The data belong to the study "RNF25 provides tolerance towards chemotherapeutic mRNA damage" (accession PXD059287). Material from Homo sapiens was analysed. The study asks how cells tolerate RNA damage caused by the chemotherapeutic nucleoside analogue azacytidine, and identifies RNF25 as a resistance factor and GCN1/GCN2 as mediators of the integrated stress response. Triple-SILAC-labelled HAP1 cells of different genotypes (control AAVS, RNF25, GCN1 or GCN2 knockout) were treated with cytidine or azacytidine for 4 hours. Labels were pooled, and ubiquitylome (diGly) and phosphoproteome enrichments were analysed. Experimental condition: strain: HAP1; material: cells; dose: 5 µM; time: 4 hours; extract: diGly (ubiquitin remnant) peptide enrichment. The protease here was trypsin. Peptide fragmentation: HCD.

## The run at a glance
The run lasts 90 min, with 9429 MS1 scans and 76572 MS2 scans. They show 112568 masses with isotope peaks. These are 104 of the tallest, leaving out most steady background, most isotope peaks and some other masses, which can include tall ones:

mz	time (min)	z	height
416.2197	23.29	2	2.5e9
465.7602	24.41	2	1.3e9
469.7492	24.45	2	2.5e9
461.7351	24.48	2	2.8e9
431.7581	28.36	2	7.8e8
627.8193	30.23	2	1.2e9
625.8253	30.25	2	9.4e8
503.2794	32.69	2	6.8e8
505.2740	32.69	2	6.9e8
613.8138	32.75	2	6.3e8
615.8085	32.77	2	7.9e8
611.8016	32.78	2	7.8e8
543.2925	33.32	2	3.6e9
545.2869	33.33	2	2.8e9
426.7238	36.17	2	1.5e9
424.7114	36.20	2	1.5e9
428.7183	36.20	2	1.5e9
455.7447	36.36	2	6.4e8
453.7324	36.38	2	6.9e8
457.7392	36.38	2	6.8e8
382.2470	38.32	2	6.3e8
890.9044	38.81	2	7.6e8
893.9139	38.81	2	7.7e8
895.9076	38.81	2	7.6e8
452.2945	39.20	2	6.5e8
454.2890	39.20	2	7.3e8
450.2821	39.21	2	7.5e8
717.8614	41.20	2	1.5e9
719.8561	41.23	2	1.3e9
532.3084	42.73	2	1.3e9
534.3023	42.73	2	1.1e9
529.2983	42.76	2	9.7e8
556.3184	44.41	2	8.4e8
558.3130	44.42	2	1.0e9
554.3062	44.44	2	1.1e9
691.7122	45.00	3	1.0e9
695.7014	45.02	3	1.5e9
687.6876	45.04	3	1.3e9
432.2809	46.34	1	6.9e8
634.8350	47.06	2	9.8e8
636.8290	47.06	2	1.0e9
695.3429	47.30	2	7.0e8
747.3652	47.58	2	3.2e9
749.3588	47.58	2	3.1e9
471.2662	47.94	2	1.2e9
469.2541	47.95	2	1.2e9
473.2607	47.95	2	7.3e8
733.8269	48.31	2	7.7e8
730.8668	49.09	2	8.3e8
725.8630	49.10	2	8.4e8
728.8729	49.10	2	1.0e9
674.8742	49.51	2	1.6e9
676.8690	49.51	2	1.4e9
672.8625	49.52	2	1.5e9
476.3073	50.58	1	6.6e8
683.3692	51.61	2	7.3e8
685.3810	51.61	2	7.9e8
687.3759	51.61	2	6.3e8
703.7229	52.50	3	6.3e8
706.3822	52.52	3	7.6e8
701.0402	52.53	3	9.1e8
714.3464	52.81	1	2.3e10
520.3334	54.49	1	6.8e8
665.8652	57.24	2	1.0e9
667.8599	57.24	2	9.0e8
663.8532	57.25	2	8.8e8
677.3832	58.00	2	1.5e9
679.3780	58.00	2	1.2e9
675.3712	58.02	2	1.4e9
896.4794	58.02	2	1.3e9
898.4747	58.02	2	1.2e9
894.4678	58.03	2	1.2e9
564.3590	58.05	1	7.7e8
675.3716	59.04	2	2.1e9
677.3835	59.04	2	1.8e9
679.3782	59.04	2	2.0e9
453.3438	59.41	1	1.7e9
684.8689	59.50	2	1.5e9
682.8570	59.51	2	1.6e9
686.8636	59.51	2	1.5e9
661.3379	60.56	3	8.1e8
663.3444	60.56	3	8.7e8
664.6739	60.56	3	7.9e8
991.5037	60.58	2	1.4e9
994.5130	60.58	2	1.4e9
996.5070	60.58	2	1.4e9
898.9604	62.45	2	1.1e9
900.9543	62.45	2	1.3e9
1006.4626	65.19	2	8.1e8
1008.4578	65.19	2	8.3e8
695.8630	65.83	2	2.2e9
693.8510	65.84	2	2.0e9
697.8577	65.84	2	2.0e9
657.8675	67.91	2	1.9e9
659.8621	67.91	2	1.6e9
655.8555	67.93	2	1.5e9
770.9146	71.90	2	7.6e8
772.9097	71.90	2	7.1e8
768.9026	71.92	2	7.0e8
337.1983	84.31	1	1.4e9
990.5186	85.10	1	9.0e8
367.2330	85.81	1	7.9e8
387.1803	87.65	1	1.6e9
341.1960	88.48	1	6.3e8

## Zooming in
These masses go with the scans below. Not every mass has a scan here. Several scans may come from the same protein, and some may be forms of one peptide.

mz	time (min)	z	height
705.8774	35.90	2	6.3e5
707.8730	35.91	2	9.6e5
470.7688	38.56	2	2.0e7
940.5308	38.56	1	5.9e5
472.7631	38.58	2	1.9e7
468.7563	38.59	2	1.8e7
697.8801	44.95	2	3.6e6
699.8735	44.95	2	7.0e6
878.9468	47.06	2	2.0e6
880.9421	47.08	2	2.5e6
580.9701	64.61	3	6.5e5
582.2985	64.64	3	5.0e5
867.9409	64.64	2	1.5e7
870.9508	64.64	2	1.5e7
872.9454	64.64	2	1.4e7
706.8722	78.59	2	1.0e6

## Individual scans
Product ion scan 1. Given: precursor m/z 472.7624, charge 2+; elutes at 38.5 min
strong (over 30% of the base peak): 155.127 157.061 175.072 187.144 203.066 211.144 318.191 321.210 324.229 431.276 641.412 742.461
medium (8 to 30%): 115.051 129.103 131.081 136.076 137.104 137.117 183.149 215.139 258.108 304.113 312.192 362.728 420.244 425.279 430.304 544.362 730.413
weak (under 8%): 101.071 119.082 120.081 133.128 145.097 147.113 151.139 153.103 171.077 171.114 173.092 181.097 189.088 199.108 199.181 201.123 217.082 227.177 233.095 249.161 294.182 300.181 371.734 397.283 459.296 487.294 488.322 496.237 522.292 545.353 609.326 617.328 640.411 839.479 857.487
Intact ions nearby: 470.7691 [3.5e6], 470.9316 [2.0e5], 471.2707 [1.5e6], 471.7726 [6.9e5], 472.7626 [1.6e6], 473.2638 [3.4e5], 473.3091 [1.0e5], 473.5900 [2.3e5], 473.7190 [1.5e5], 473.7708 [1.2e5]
Suggested sequence: SDTPLIYK(+8), probability 99%
Source protein: Isoleucine--tRNA ligase, cytoplasmic (IARS1, P41252)
Matched peaks: 136.076: imm(Y); 137.117: y1-H2O+; 155.127: y1+; 171.114: int. TP-CO; 175.072: a2+; 181.097: int. TP-H2O; 183.149: int. PL-CO; 189.088: int. DT-CO; 199.108: int. TP; 199.181: int. LI-CO; 203.066: b2+; 211.144: int. PL; 217.082: int. DT; 227.177: int. LI; 294.182: int. TPL-H2O; 300.181: y2-H2O+; 304.113: b3+; 312.192: int. TPL; 318.191: y2+; 321.210: y5++; 324.229: int. PLI; 362.728: y6-H2O++; 371.734: y6++; 420.244: y7-H2O++; 425.279: int. TPLI; 431.276: y3+; 487.294: int. PLIY; 496.237: b5-H2O+; 544.362: y4+; 609.326: b6-H2O+; 641.412: y5+; 742.461: y6+; 839.479: y7-H2O+; 857.487: y7+

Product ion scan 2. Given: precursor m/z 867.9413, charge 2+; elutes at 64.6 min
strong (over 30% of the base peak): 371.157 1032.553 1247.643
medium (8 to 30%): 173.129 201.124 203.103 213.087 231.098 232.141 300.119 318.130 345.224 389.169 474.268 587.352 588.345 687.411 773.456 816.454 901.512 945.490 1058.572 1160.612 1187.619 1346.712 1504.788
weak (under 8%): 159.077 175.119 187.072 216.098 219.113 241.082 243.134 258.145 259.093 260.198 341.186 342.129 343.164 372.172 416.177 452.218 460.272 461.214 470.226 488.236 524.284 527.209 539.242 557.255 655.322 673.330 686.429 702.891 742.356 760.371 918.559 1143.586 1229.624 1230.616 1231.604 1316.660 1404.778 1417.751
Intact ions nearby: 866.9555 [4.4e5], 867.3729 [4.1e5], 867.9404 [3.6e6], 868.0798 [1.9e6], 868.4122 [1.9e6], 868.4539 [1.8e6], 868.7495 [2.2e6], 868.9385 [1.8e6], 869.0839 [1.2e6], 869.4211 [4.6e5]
Suggested sequence: TESAVSQMQSVIELGR, probability 99%
Source protein: Isoleucine--tRNA ligase, cytoplasmic (IARS1, P41252)
Matched peaks: 159.077: int. SA; 175.119: y1+; 203.103: a2+; 213.087: b2-H2O+; 216.098: int. SQ; 231.098: b2+; 232.141: y2+; 243.134: int. IE; 258.145: int. SAV; 300.119: b3-H2O+; 318.130: b3+; 345.224: y3+; 371.157: b4-H2O+; 389.169: b4+; 470.226: b5-H2O+; 474.268: y4+; 488.236: b5+; 557.255: b6-H2O+; 587.352: y5+; 773.456: y7+; 901.512: y8+; 1032.553: y9+; 1143.586: y10-NH3+; 1160.612: y10+; 1229.624: y11-H2O+; 1230.616: y11-NH3+; 1247.643: y11+; 1346.712: y12+; 1417.751: y13+; 1504.788: y14+

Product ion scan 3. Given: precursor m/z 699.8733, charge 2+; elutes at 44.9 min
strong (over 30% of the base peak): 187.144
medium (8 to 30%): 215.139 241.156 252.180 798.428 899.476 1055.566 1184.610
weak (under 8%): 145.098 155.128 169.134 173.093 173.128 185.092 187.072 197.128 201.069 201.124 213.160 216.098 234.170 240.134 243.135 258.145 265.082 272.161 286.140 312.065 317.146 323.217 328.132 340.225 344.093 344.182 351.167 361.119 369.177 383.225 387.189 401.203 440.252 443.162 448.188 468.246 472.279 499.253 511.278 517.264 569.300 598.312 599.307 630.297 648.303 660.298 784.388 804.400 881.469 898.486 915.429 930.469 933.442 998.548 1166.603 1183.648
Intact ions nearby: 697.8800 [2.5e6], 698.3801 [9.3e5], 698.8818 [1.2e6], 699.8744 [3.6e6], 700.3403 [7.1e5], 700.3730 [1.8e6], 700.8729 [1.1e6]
Suggested sequence: TIEGVTVTSQMPK(+8), probability 99%
Source protein: AP-3 complex subunit mu-2 (AP3M2, P53677)
Matched peaks: 155.128: y1+; 173.128: int. VT-CO; 187.072: int. EG; 187.144: a2+; 197.128: b2-H2O+; 201.124: int. VT; 215.139: b2+; 216.098: int. SQ; 234.170: y2-H2O+; 240.134: int. GVT-H2O; 243.135: int. IE; 252.180: y2+; 258.145: int. GVT; 286.140: int. EGV; 317.146: int. TSQ; 344.182: b3+; 383.225: y3+; 387.189: int. EGVT; 401.203: b4+; 448.188: int. TSQM; 511.278: y4+; 598.312: y5+; 798.428: y7+; 881.469: y8-H2O+; 899.476: y8+; 998.548: y9+; 1055.566: y10+; 1166.603: y11-H2O+; 1184.610: y11+

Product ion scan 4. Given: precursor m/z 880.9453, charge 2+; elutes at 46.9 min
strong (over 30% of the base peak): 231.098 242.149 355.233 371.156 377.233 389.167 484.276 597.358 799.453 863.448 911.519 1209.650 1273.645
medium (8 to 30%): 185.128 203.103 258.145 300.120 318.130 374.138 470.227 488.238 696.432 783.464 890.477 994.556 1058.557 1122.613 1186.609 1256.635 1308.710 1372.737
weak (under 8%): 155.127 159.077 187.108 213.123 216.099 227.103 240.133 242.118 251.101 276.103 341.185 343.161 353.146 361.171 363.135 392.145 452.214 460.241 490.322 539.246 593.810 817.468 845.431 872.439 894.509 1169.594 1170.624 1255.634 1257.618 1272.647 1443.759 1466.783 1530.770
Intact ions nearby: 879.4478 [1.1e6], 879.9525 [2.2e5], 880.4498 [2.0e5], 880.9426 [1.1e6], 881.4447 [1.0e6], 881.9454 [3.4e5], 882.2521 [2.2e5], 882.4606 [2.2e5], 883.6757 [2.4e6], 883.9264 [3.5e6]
Relative to scan 2, this peptide measures about 26.01 Da heavier. The peaks in common include scan 2's b2+, b3+, b4+ and b5+. Shifted by that mass: that scan's y9+ to 1058.557, y10+ to 1186.609, y11+ to 1273.645, y13+ to 1443.759, y14+ to 1530.770.
Suggested sequence: TESAVSQM(ox)QSVIELGR(+10), probability 99%
Source protein: Isoleucine--tRNA ligase, cytoplasmic (IARS1, P41252)
Matched peaks: 159.077: int. SA; 185.128: y1+; 187.108: int. VS; 203.103: a2+; 216.099: int. SQ; 231.098: b2+; 240.133: int. SAV-H2O; 242.149: y2+; 258.145: int. SAV; 276.103: int. QM(ox); 300.120: b3-H2O+; 318.130: b3+; 355.233: y3+; 361.171: a4+; 363.135: int. SQM(ox); 371.156: b4-H2O+; 389.167: b4+; 460.241: a5+; 470.227: b5-H2O+; 484.276: y4+; 488.238: b5+; 593.810: y10++; 597.358: y5+; 696.432: y6+; 783.464: y7+; 872.439: precursor-NH3++; 911.519: y8+; 994.556: y9-CH4SO+; 1058.557: y9+; 1122.613: y10-CH4SO+; 1169.594: y10-NH3+; 1186.609: y10+; 1209.650: y11-CH4SO+; 1255.634: y11-H2O+; 1256.635: y11-NH3+; 1273.645: y11+; 1308.710: y12-CH4SO+; 1443.759: y13+; 1466.783: y14-CH4SO+; 1530.770: y14+

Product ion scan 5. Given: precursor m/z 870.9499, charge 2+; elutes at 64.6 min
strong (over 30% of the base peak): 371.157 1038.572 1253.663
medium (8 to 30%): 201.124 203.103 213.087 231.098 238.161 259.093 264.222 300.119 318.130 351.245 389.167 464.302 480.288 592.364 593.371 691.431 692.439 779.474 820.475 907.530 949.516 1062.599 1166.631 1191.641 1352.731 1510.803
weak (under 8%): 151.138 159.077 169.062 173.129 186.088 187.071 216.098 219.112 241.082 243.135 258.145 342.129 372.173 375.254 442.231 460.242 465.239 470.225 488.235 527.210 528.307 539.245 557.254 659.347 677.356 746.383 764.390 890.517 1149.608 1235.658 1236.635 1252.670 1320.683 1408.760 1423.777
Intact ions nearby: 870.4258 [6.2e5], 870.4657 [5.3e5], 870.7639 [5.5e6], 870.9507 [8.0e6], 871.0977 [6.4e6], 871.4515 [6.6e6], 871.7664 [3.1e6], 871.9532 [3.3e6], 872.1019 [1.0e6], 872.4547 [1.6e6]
Against scan 2, this peptide measures about 6.02 Da heavier. The peaks in common include scan 2's b2+, b3+, b4+ and b5+. Moved by the same mass: scan 2's y2+ to 238.161, y3+ to 351.245, y4+ to 480.288, y5+ to 593.371, y7+ to 779.474.
Suggested sequence: TESAVSQMQSVIELGR(+6), probability 99%
Source protein: Isoleucine--tRNA ligase, cytoplasmic (IARS1, P41252)
Matched peaks: 159.077: int. SA; 203.103: a2+; 213.087: b2-H2O+; 216.098: int. SQ; 231.098: b2+; 238.161: y2+; 243.135: int. IE; 258.145: int. SAV; 300.119: b3-H2O+; 318.130: b3+; 351.245: y3+; 371.157: b4-H2O+; 389.167: b4+; 460.242: a5+; 470.225: b5-H2O+; 480.288: y4+; 488.235: b5+; 557.254: b6-H2O+; 593.371: y5+; 692.439: y6+; 779.474: y7+; 907.530: y8+; 1038.572: y9+; 1149.608: y10-NH3+; 1166.631: y10+; 1235.658: y11-H2O+; 1236.635: y11-NH3+; 1253.663: y11+; 1352.731: y12+; 1423.777: y13+; 1510.803: y14+

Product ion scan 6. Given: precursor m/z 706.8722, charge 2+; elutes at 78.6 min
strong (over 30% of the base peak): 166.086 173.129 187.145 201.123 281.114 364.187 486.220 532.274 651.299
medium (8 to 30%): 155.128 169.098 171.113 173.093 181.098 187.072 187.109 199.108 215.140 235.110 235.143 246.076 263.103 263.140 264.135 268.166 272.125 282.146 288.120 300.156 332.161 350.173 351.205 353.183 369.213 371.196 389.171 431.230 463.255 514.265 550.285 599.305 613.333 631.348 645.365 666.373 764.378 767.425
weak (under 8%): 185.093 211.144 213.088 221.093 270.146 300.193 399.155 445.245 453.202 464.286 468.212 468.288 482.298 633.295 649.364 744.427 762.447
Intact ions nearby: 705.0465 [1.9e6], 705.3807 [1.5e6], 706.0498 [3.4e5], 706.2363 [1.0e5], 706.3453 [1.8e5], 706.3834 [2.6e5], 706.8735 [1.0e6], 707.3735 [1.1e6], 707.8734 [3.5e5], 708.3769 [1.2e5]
Suggested sequence: TVYVSVLPTTADF, probability 99%
Source protein: Isoleucine--tRNA ligase, cytoplasmic (IARS1, P41252)
Matched peaks: 166.086: y1+; 169.098: int. VS-H2O; 171.113: int. PT-CO; 173.093: int. TA; 173.129: a2+; 181.098: int. PT-H2O; 187.072: int. AD; 187.109: int. VS; 199.108: int. PT; 201.123: b2+; 211.144: int. LP; 235.143: int. VY-CO; 263.103: y2-H2O+; 263.140: int. VY; 281.114: y2+; 282.146: int. PTT-H2O; 288.120: int. TAD; 300.156: int. PTT; 300.193: int. SVL; 332.161: int. YVS-H2O; 350.173: int. YVS; 364.187: b3+; 371.196: int. PTTA; 445.245: b4-H2O+; 453.202: y4+; 463.255: b4+; 486.220: int. PTTAD; 532.274: b5-H2O+; 550.285: b5+; 631.348: b6-H2O+; 651.299: y6+; 744.427: b7-H2O+; 762.447: b7+; 764.378: y7+

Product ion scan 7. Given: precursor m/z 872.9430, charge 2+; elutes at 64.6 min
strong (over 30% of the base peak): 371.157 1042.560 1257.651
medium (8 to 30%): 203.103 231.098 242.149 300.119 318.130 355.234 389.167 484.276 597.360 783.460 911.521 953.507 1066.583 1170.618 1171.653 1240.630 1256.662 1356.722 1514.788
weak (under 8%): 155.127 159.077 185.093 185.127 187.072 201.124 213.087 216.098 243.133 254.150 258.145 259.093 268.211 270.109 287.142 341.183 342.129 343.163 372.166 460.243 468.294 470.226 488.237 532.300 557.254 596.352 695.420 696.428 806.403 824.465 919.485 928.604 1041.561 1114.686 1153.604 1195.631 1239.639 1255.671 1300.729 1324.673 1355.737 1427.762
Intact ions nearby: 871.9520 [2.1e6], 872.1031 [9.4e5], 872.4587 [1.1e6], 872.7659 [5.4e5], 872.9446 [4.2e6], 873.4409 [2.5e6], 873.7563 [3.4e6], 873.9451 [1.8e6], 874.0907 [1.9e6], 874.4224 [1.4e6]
Compared with scan 2, the neutral mass is about 10.00 Da heavier. Shared peaks include scan 2's b2+, b3+, b4+ and b5+. Moved by the same mass: that scan's y1+ to 185.127, y2+ to 242.149, y3+ to 355.234, y4+ to 484.276, y5+ to 597.360.
Suggested sequence: TESAVSQMQSVIELGR(+10), probability 99%
Source protein: Isoleucine--tRNA ligase, cytoplasmic (IARS1, P41252)
Matched peaks: 159.077: int. SA; 185.127: y1+; 203.103: a2+; 213.087: b2-H2O+; 216.098: int. SQ; 231.098: b2+; 242.149: y2+; 243.133: int. IE; 258.145: int. SAV; 300.119: b3-H2O+; 318.130: b3+; 355.234: y3+; 371.157: b4-H2O+; 389.167: b4+; 460.243: a5+; 470.226: b5-H2O+; 484.276: y4+; 488.237: b5+; 557.254: b6-H2O+; 597.360: y5+; 696.428: y6+; 783.460: y7+; 911.521: y8+; 1042.560: y9+; 1170.618: y10+; 1239.639: y11-H2O+; 1240.630: y11-NH3+; 1257.651: y11+; 1356.722: y12+; 1427.762: y13+; 1514.788: y14+

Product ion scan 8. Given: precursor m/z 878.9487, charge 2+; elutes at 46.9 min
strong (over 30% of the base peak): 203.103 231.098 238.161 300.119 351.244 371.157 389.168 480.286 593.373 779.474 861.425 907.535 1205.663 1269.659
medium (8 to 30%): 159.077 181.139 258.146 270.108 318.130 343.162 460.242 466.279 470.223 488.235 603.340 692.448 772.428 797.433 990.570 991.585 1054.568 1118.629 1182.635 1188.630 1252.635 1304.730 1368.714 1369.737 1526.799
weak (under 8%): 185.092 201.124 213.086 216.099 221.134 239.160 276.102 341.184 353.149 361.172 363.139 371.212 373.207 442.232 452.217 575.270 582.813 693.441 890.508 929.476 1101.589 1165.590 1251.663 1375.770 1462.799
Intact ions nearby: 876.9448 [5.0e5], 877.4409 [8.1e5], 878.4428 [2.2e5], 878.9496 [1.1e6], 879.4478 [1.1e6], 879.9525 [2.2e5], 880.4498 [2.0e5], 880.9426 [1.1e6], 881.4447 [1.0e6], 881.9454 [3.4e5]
Against scan 5, the neutral mass is about 16.00 Da heavier. The peaks in common include that scan's b4+, b5+, y2+, y3+, y4+, y5+, y7+ and y8+. Shifted by that mass: that scan's y9+ to 1054.568, y10+ to 1182.635, y11+ to 1269.659, y14+ to 1526.799.
Suggested sequence: TESAVSQM(ox)QSVIELGR(+6), probability 99%
Source protein: Isoleucine--tRNA ligase, cytoplasmic (IARS1, P41252)
Matched peaks: 159.077: int. SA; 181.139: y1+; 203.103: a2+; 213.086: b2-H2O+; 216.099: int. SQ; 221.134: y2-NH3+; 231.098: b2+; 238.161: y2+; 258.146: int. SAV; 276.102: int. QM(ox); 300.119: b3-H2O+; 318.130: b3+; 351.244: y3+; 361.172: a4+; 371.157: b4-H2O+; 389.168: b4+; 460.242: a5+; 470.223: b5-H2O+; 480.286: y4+; 488.235: b5+; 575.270: b6+; 582.813: y10-H2O++; 593.373: y5+; 779.474: y7+; 890.508: y8-NH3+; 907.535: y8+; 990.570: y9-CH4SO+; 1054.568: y9+; 1118.629: y10-CH4SO+; 1165.590: y10-NH3+; 1182.635: y10+; 1205.663: y11-CH4SO+; 1252.635: y11-NH3+; 1269.659: y11+; 1304.730: y12-CH4SO+; 1375.770: y13-CH4SO+; 1462.799: y14-CH4SO+; 1526.799: y14+

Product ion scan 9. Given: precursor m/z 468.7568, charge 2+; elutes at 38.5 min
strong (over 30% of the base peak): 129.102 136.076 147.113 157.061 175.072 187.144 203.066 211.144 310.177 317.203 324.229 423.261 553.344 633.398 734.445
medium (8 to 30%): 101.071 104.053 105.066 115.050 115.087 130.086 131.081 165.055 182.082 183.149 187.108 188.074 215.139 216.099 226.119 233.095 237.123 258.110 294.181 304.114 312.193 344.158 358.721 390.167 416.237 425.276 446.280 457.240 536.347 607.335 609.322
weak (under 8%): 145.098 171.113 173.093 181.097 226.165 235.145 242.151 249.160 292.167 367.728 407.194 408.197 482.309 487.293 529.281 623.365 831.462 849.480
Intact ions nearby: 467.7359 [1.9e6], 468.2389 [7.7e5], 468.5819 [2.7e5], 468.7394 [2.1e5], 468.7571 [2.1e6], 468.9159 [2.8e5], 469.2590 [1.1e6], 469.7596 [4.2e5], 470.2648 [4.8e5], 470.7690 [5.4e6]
Against scan 1, the neutral mass is about 8.01 Da lighter. Shared peaks include that scan's b2+ and b3+. Moved by the same mass: scan 1's y1+ to 147.113, y2+ to 310.177, y3+ to 423.261, y4+ to 536.347, y5+ to 633.398.
Suggested sequence: SDTPLIYK, probability 99%
Source protein: Isoleucine--tRNA ligase, cytoplasmic (IARS1, P41252)
Matched peaks: 129.102: y1-H2O+; 130.086: y1-NH3+; 136.076: imm(Y); 147.113: y1+; 175.072: a2+; 183.149: int. PL-CO; 203.066: b2+; 211.144: int. PL; 292.167: y2-H2O+; 294.181: int. TPL-H2O; 304.114: b3+; 310.177: y2+; 312.193: int. TPL; 317.203: y5++; 324.229: int. PLI; 358.721: y6-H2O++; 367.728: y6++; 416.237: y7-H2O++; 423.261: y3+; 425.276: int. TPLI; 487.293: int. PLIY; 536.347: y4+; 609.322: b6-H2O+; 633.398: y5+; 734.445: y6+; 831.462: y7-H2O+; 849.480: y7+

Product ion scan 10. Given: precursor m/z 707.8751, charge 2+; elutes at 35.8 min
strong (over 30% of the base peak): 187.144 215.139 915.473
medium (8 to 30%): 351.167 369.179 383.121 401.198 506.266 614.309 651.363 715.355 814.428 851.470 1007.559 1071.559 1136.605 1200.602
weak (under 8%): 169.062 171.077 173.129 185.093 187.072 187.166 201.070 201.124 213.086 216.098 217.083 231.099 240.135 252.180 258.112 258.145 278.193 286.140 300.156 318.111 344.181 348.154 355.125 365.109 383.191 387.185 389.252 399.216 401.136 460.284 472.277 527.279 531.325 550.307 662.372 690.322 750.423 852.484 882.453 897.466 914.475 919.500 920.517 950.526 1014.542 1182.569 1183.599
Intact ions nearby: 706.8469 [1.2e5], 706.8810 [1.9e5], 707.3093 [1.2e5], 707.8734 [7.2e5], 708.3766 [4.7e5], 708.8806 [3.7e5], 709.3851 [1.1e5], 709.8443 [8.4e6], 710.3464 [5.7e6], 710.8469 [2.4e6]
Compared with scan 3, this peptide measures about 16.00 Da heavier. Shared peaks include that scan's b2+, b3+, b4+ and y2+. Moved by the same mass: that scan's y4+ to 527.279, y5+ to 614.309, y7+ to 814.428, y8+ to 915.473, y9+ to 1014.542.
Suggested sequence: TIEGVTVTSQM(ox)PK(+8), probability 99%
Source protein: AP-3 complex subunit mu-2 (AP3M2, P53677)
Matched peaks: 169.062: int. EG-H2O; 173.129: int. VT-CO; 187.072: int. EG; 187.144: a2+; 201.124: int. VT; 215.139: b2+; 216.098: int. SQ; 240.135: int. GVT-H2O; 252.180: y2+; 258.145: int. GVT; 286.140: int. EGV; 300.156: int. IEG; 344.181: b3+; 383.191: b4-H2O+; 399.216: y3+; 401.198: b4+; 527.279: y4+; 550.307: y5-CH4SO+; 614.309: y5+; 715.355: y6+; 750.423: y7-CH4SO+; 814.428: y7+; 851.470: y8-CH4SO+; 897.466: y8-H2O+; 915.473: y8+; 1007.559: y10-CH4SO+; 1014.542: y9+; 1071.559: y10+; 1136.605: y11-CH4SO+; 1200.602: y11+

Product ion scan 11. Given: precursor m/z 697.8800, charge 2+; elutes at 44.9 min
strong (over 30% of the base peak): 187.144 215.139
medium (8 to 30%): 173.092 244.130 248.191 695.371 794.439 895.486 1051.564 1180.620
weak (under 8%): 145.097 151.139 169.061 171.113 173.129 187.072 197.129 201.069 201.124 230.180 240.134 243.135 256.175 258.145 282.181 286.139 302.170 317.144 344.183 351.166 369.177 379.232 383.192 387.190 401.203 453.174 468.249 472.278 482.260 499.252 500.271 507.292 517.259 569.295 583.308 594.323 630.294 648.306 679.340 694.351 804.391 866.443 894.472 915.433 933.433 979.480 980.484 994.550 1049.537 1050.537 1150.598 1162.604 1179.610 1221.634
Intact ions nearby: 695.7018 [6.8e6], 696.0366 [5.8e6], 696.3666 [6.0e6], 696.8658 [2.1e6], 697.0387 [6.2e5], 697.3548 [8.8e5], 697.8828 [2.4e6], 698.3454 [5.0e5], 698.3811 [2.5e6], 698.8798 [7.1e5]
Relative to scan 3, this peptide measures about 3.99 Da lighter. Recurring here: scan 3's b2+, b3+ and b4+. Moved by the same mass: that scan's y1+ to 151.139, y2+ to 248.191, y3+ to 379.232, y4+ to 507.292, y5+ to 594.323.
Suggested sequence: TIEGVTVTSQMPK(+4), probability 99%
Source protein: AP-3 complex subunit mu-2 (AP3M2, P53677)
Matched peaks: 151.139: y1+; 169.061: int. EG-H2O; 173.129: int. VT-CO; 187.072: int. EG; 187.144: a2+; 197.129: b2-H2O+; 201.124: int. VT; 215.139: b2+; 230.180: y2-H2O+; 240.134: int. GVT-H2O; 243.135: int. IE; 248.191: y2+; 258.145: int. GVT; 286.139: int. EGV; 302.170: int. TVT; 317.144: int. TSQ; 344.183: b3+; 379.232: y3+; 383.192: b4-H2O+; 387.190: int. EGVT; 401.203: b4+; 472.278: a5+; 482.260: b5-H2O+; 500.271: b5+; 507.292: y4+; 583.308: b6-H2O+; 594.323: y5+; 695.371: y6+; 794.439: y7+; 895.486: y8+; 994.550: y9+; 1162.604: y11-H2O+; 1180.620: y11+

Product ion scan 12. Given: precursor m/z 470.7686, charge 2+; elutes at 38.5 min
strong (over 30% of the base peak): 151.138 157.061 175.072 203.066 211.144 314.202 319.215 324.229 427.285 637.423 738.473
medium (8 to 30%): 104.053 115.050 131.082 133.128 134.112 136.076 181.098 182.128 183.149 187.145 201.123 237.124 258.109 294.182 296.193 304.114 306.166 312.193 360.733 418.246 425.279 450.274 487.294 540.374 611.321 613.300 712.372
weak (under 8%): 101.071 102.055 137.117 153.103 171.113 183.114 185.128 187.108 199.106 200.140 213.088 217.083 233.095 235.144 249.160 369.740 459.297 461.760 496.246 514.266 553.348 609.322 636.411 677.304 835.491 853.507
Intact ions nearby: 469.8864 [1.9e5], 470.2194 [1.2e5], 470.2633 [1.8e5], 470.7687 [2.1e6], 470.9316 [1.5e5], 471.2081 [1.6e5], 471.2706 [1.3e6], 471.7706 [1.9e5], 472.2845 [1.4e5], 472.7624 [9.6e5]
Compared with scan 9, this peptide measures about 4.02 Da heavier. Shared peaks include scan 9's b2+ and b3+. Moved by the same mass: scan 9's y1+ to 151.138, y2+ to 314.202, y3+ to 427.285, y4+ to 540.374, y5+ to 637.423.
Suggested sequence: SDTPLIYK(+4), probability 99%
Source protein: Isoleucine--tRNA ligase, cytoplasmic (IARS1, P41252)
Matched peaks: 133.128: y1-H2O+; 134.112: y1-NH3+; 136.076: imm(Y); 151.138: y1+; 171.113: int. TP-CO; 175.072: a2+; 181.098: int. TP-H2O; 183.149: int. PL-CO; 199.106: int. TP; 203.066: b2+; 211.144: int. PL; 217.083: int. DT; 294.182: int. TPL-H2O; 296.193: y2-H2O+; 304.114: b3+; 312.193: int. TPL; 314.202: y2+; 319.215: y5++; 324.229: int. PLI; 360.733: y6-H2O++; 369.740: y6++; 418.246: y7-H2O++; 425.279: int. TPLI; 427.285: y3+; 461.760: precursor-H2O++; 487.294: int. PLIY; 496.246: b5-H2O+; 540.374: y4+; 609.322: b6-H2O+; 637.423: y5+; 738.473: y6+; 835.491: y7-H2O+

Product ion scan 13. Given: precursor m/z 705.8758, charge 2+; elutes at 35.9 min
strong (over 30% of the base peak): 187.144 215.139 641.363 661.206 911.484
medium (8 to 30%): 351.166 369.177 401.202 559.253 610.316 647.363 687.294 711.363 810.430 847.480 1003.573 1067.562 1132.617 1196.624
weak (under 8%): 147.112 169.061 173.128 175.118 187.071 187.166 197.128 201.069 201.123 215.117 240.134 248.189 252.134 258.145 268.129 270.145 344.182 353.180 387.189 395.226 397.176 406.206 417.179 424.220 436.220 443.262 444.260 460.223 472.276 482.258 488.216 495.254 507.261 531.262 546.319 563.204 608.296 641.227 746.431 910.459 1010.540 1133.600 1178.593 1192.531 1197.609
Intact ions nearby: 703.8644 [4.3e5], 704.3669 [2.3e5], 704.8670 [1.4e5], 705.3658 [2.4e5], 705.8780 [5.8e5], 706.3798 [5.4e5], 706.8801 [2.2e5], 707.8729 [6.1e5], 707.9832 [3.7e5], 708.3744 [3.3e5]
Against scan 11, this peptide measures about 15.99 Da heavier. Shared peaks include scan 11's b2+, b3+, b4+ and y2+. Moved by the same mass: scan 11's y3+ to 395.226, y5+ to 610.316, y6+ to 711.363, y7+ to 810.430, y8+ to 911.484.
Suggested sequence: TIEGVTVTSQM(ox)PK(+4), probability 99%
Source protein: AP-3 complex subunit mu-2 (AP3M2, P53677)
Matched peaks: 169.061: int. EG-H2O; 173.128: int. VT-CO; 187.071: int. EG; 187.144: a2+; 197.128: b2-H2O+; 201.123: int. VT; 215.139: b2+; 240.134: int. GVT-H2O; 248.189: y2+; 258.145: int. GVT; 344.182: b3+; 387.189: int. EGVT; 395.226: y3+; 401.202: b4+; 482.258: b5-H2O+; 546.319: y5-CH4SO+; 610.316: y5+; 647.363: y6-CH4SO+; 711.363: y6+; 746.431: y7-CH4SO+; 810.430: y7+; 847.480: y8-CH4SO+; 911.484: y8+; 1003.573: y10-CH4SO+; 1010.540: y9+; 1067.562: y10+; 1132.617: y11-CH4SO+; 1178.593: y11-H2O+; 1196.624: y11+

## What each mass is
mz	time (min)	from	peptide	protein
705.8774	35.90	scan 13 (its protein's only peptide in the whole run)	TIEGVTVTSQM(ox)PK(+4)	AP3M2 (rests on one peptide)
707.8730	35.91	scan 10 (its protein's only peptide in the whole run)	TIEGVTVTSQM(ox)PK(+8)	AP3M2 (rests on one peptide)
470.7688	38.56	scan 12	SDTPLIYK(+4)	IARS1
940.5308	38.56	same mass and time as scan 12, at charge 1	SDTPLIYK(+4)	IARS1
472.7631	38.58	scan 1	SDTPLIYK(+8)	IARS1
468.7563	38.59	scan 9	SDTPLIYK	IARS1
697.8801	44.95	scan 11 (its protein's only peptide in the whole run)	TIEGVTVTSQMPK(+4)	AP3M2 (rests on one peptide)
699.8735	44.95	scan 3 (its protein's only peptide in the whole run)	TIEGVTVTSQMPK(+8)	AP3M2 (rests on one peptide)
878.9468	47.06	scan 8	TESAVSQM(ox)QSVIELGR(+6)	IARS1
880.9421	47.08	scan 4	TESAVSQM(ox)QSVIELGR(+10)	IARS1
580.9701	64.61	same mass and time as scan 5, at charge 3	TESAVSQMQSVIELGR(+6)	IARS1
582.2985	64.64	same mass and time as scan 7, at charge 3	TESAVSQMQSVIELGR(+10)	IARS1
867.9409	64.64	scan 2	TESAVSQMQSVIELGR	IARS1
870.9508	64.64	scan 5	TESAVSQMQSVIELGR(+6)	IARS1
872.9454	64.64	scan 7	TESAVSQMQSVIELGR(+10)	IARS1
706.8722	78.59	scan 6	TVYVSVLPTTADF	IARS1

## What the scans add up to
- Scans 1, 2, 4, 5, 6, 7, 8, 9 and 12: 3 peptides of Isoleucine--tRNA ligase, cytoplasmic (IARS1, P41252). These scans cover residues 403-410, 818-833 and 1250-1262 of its 1262 residues.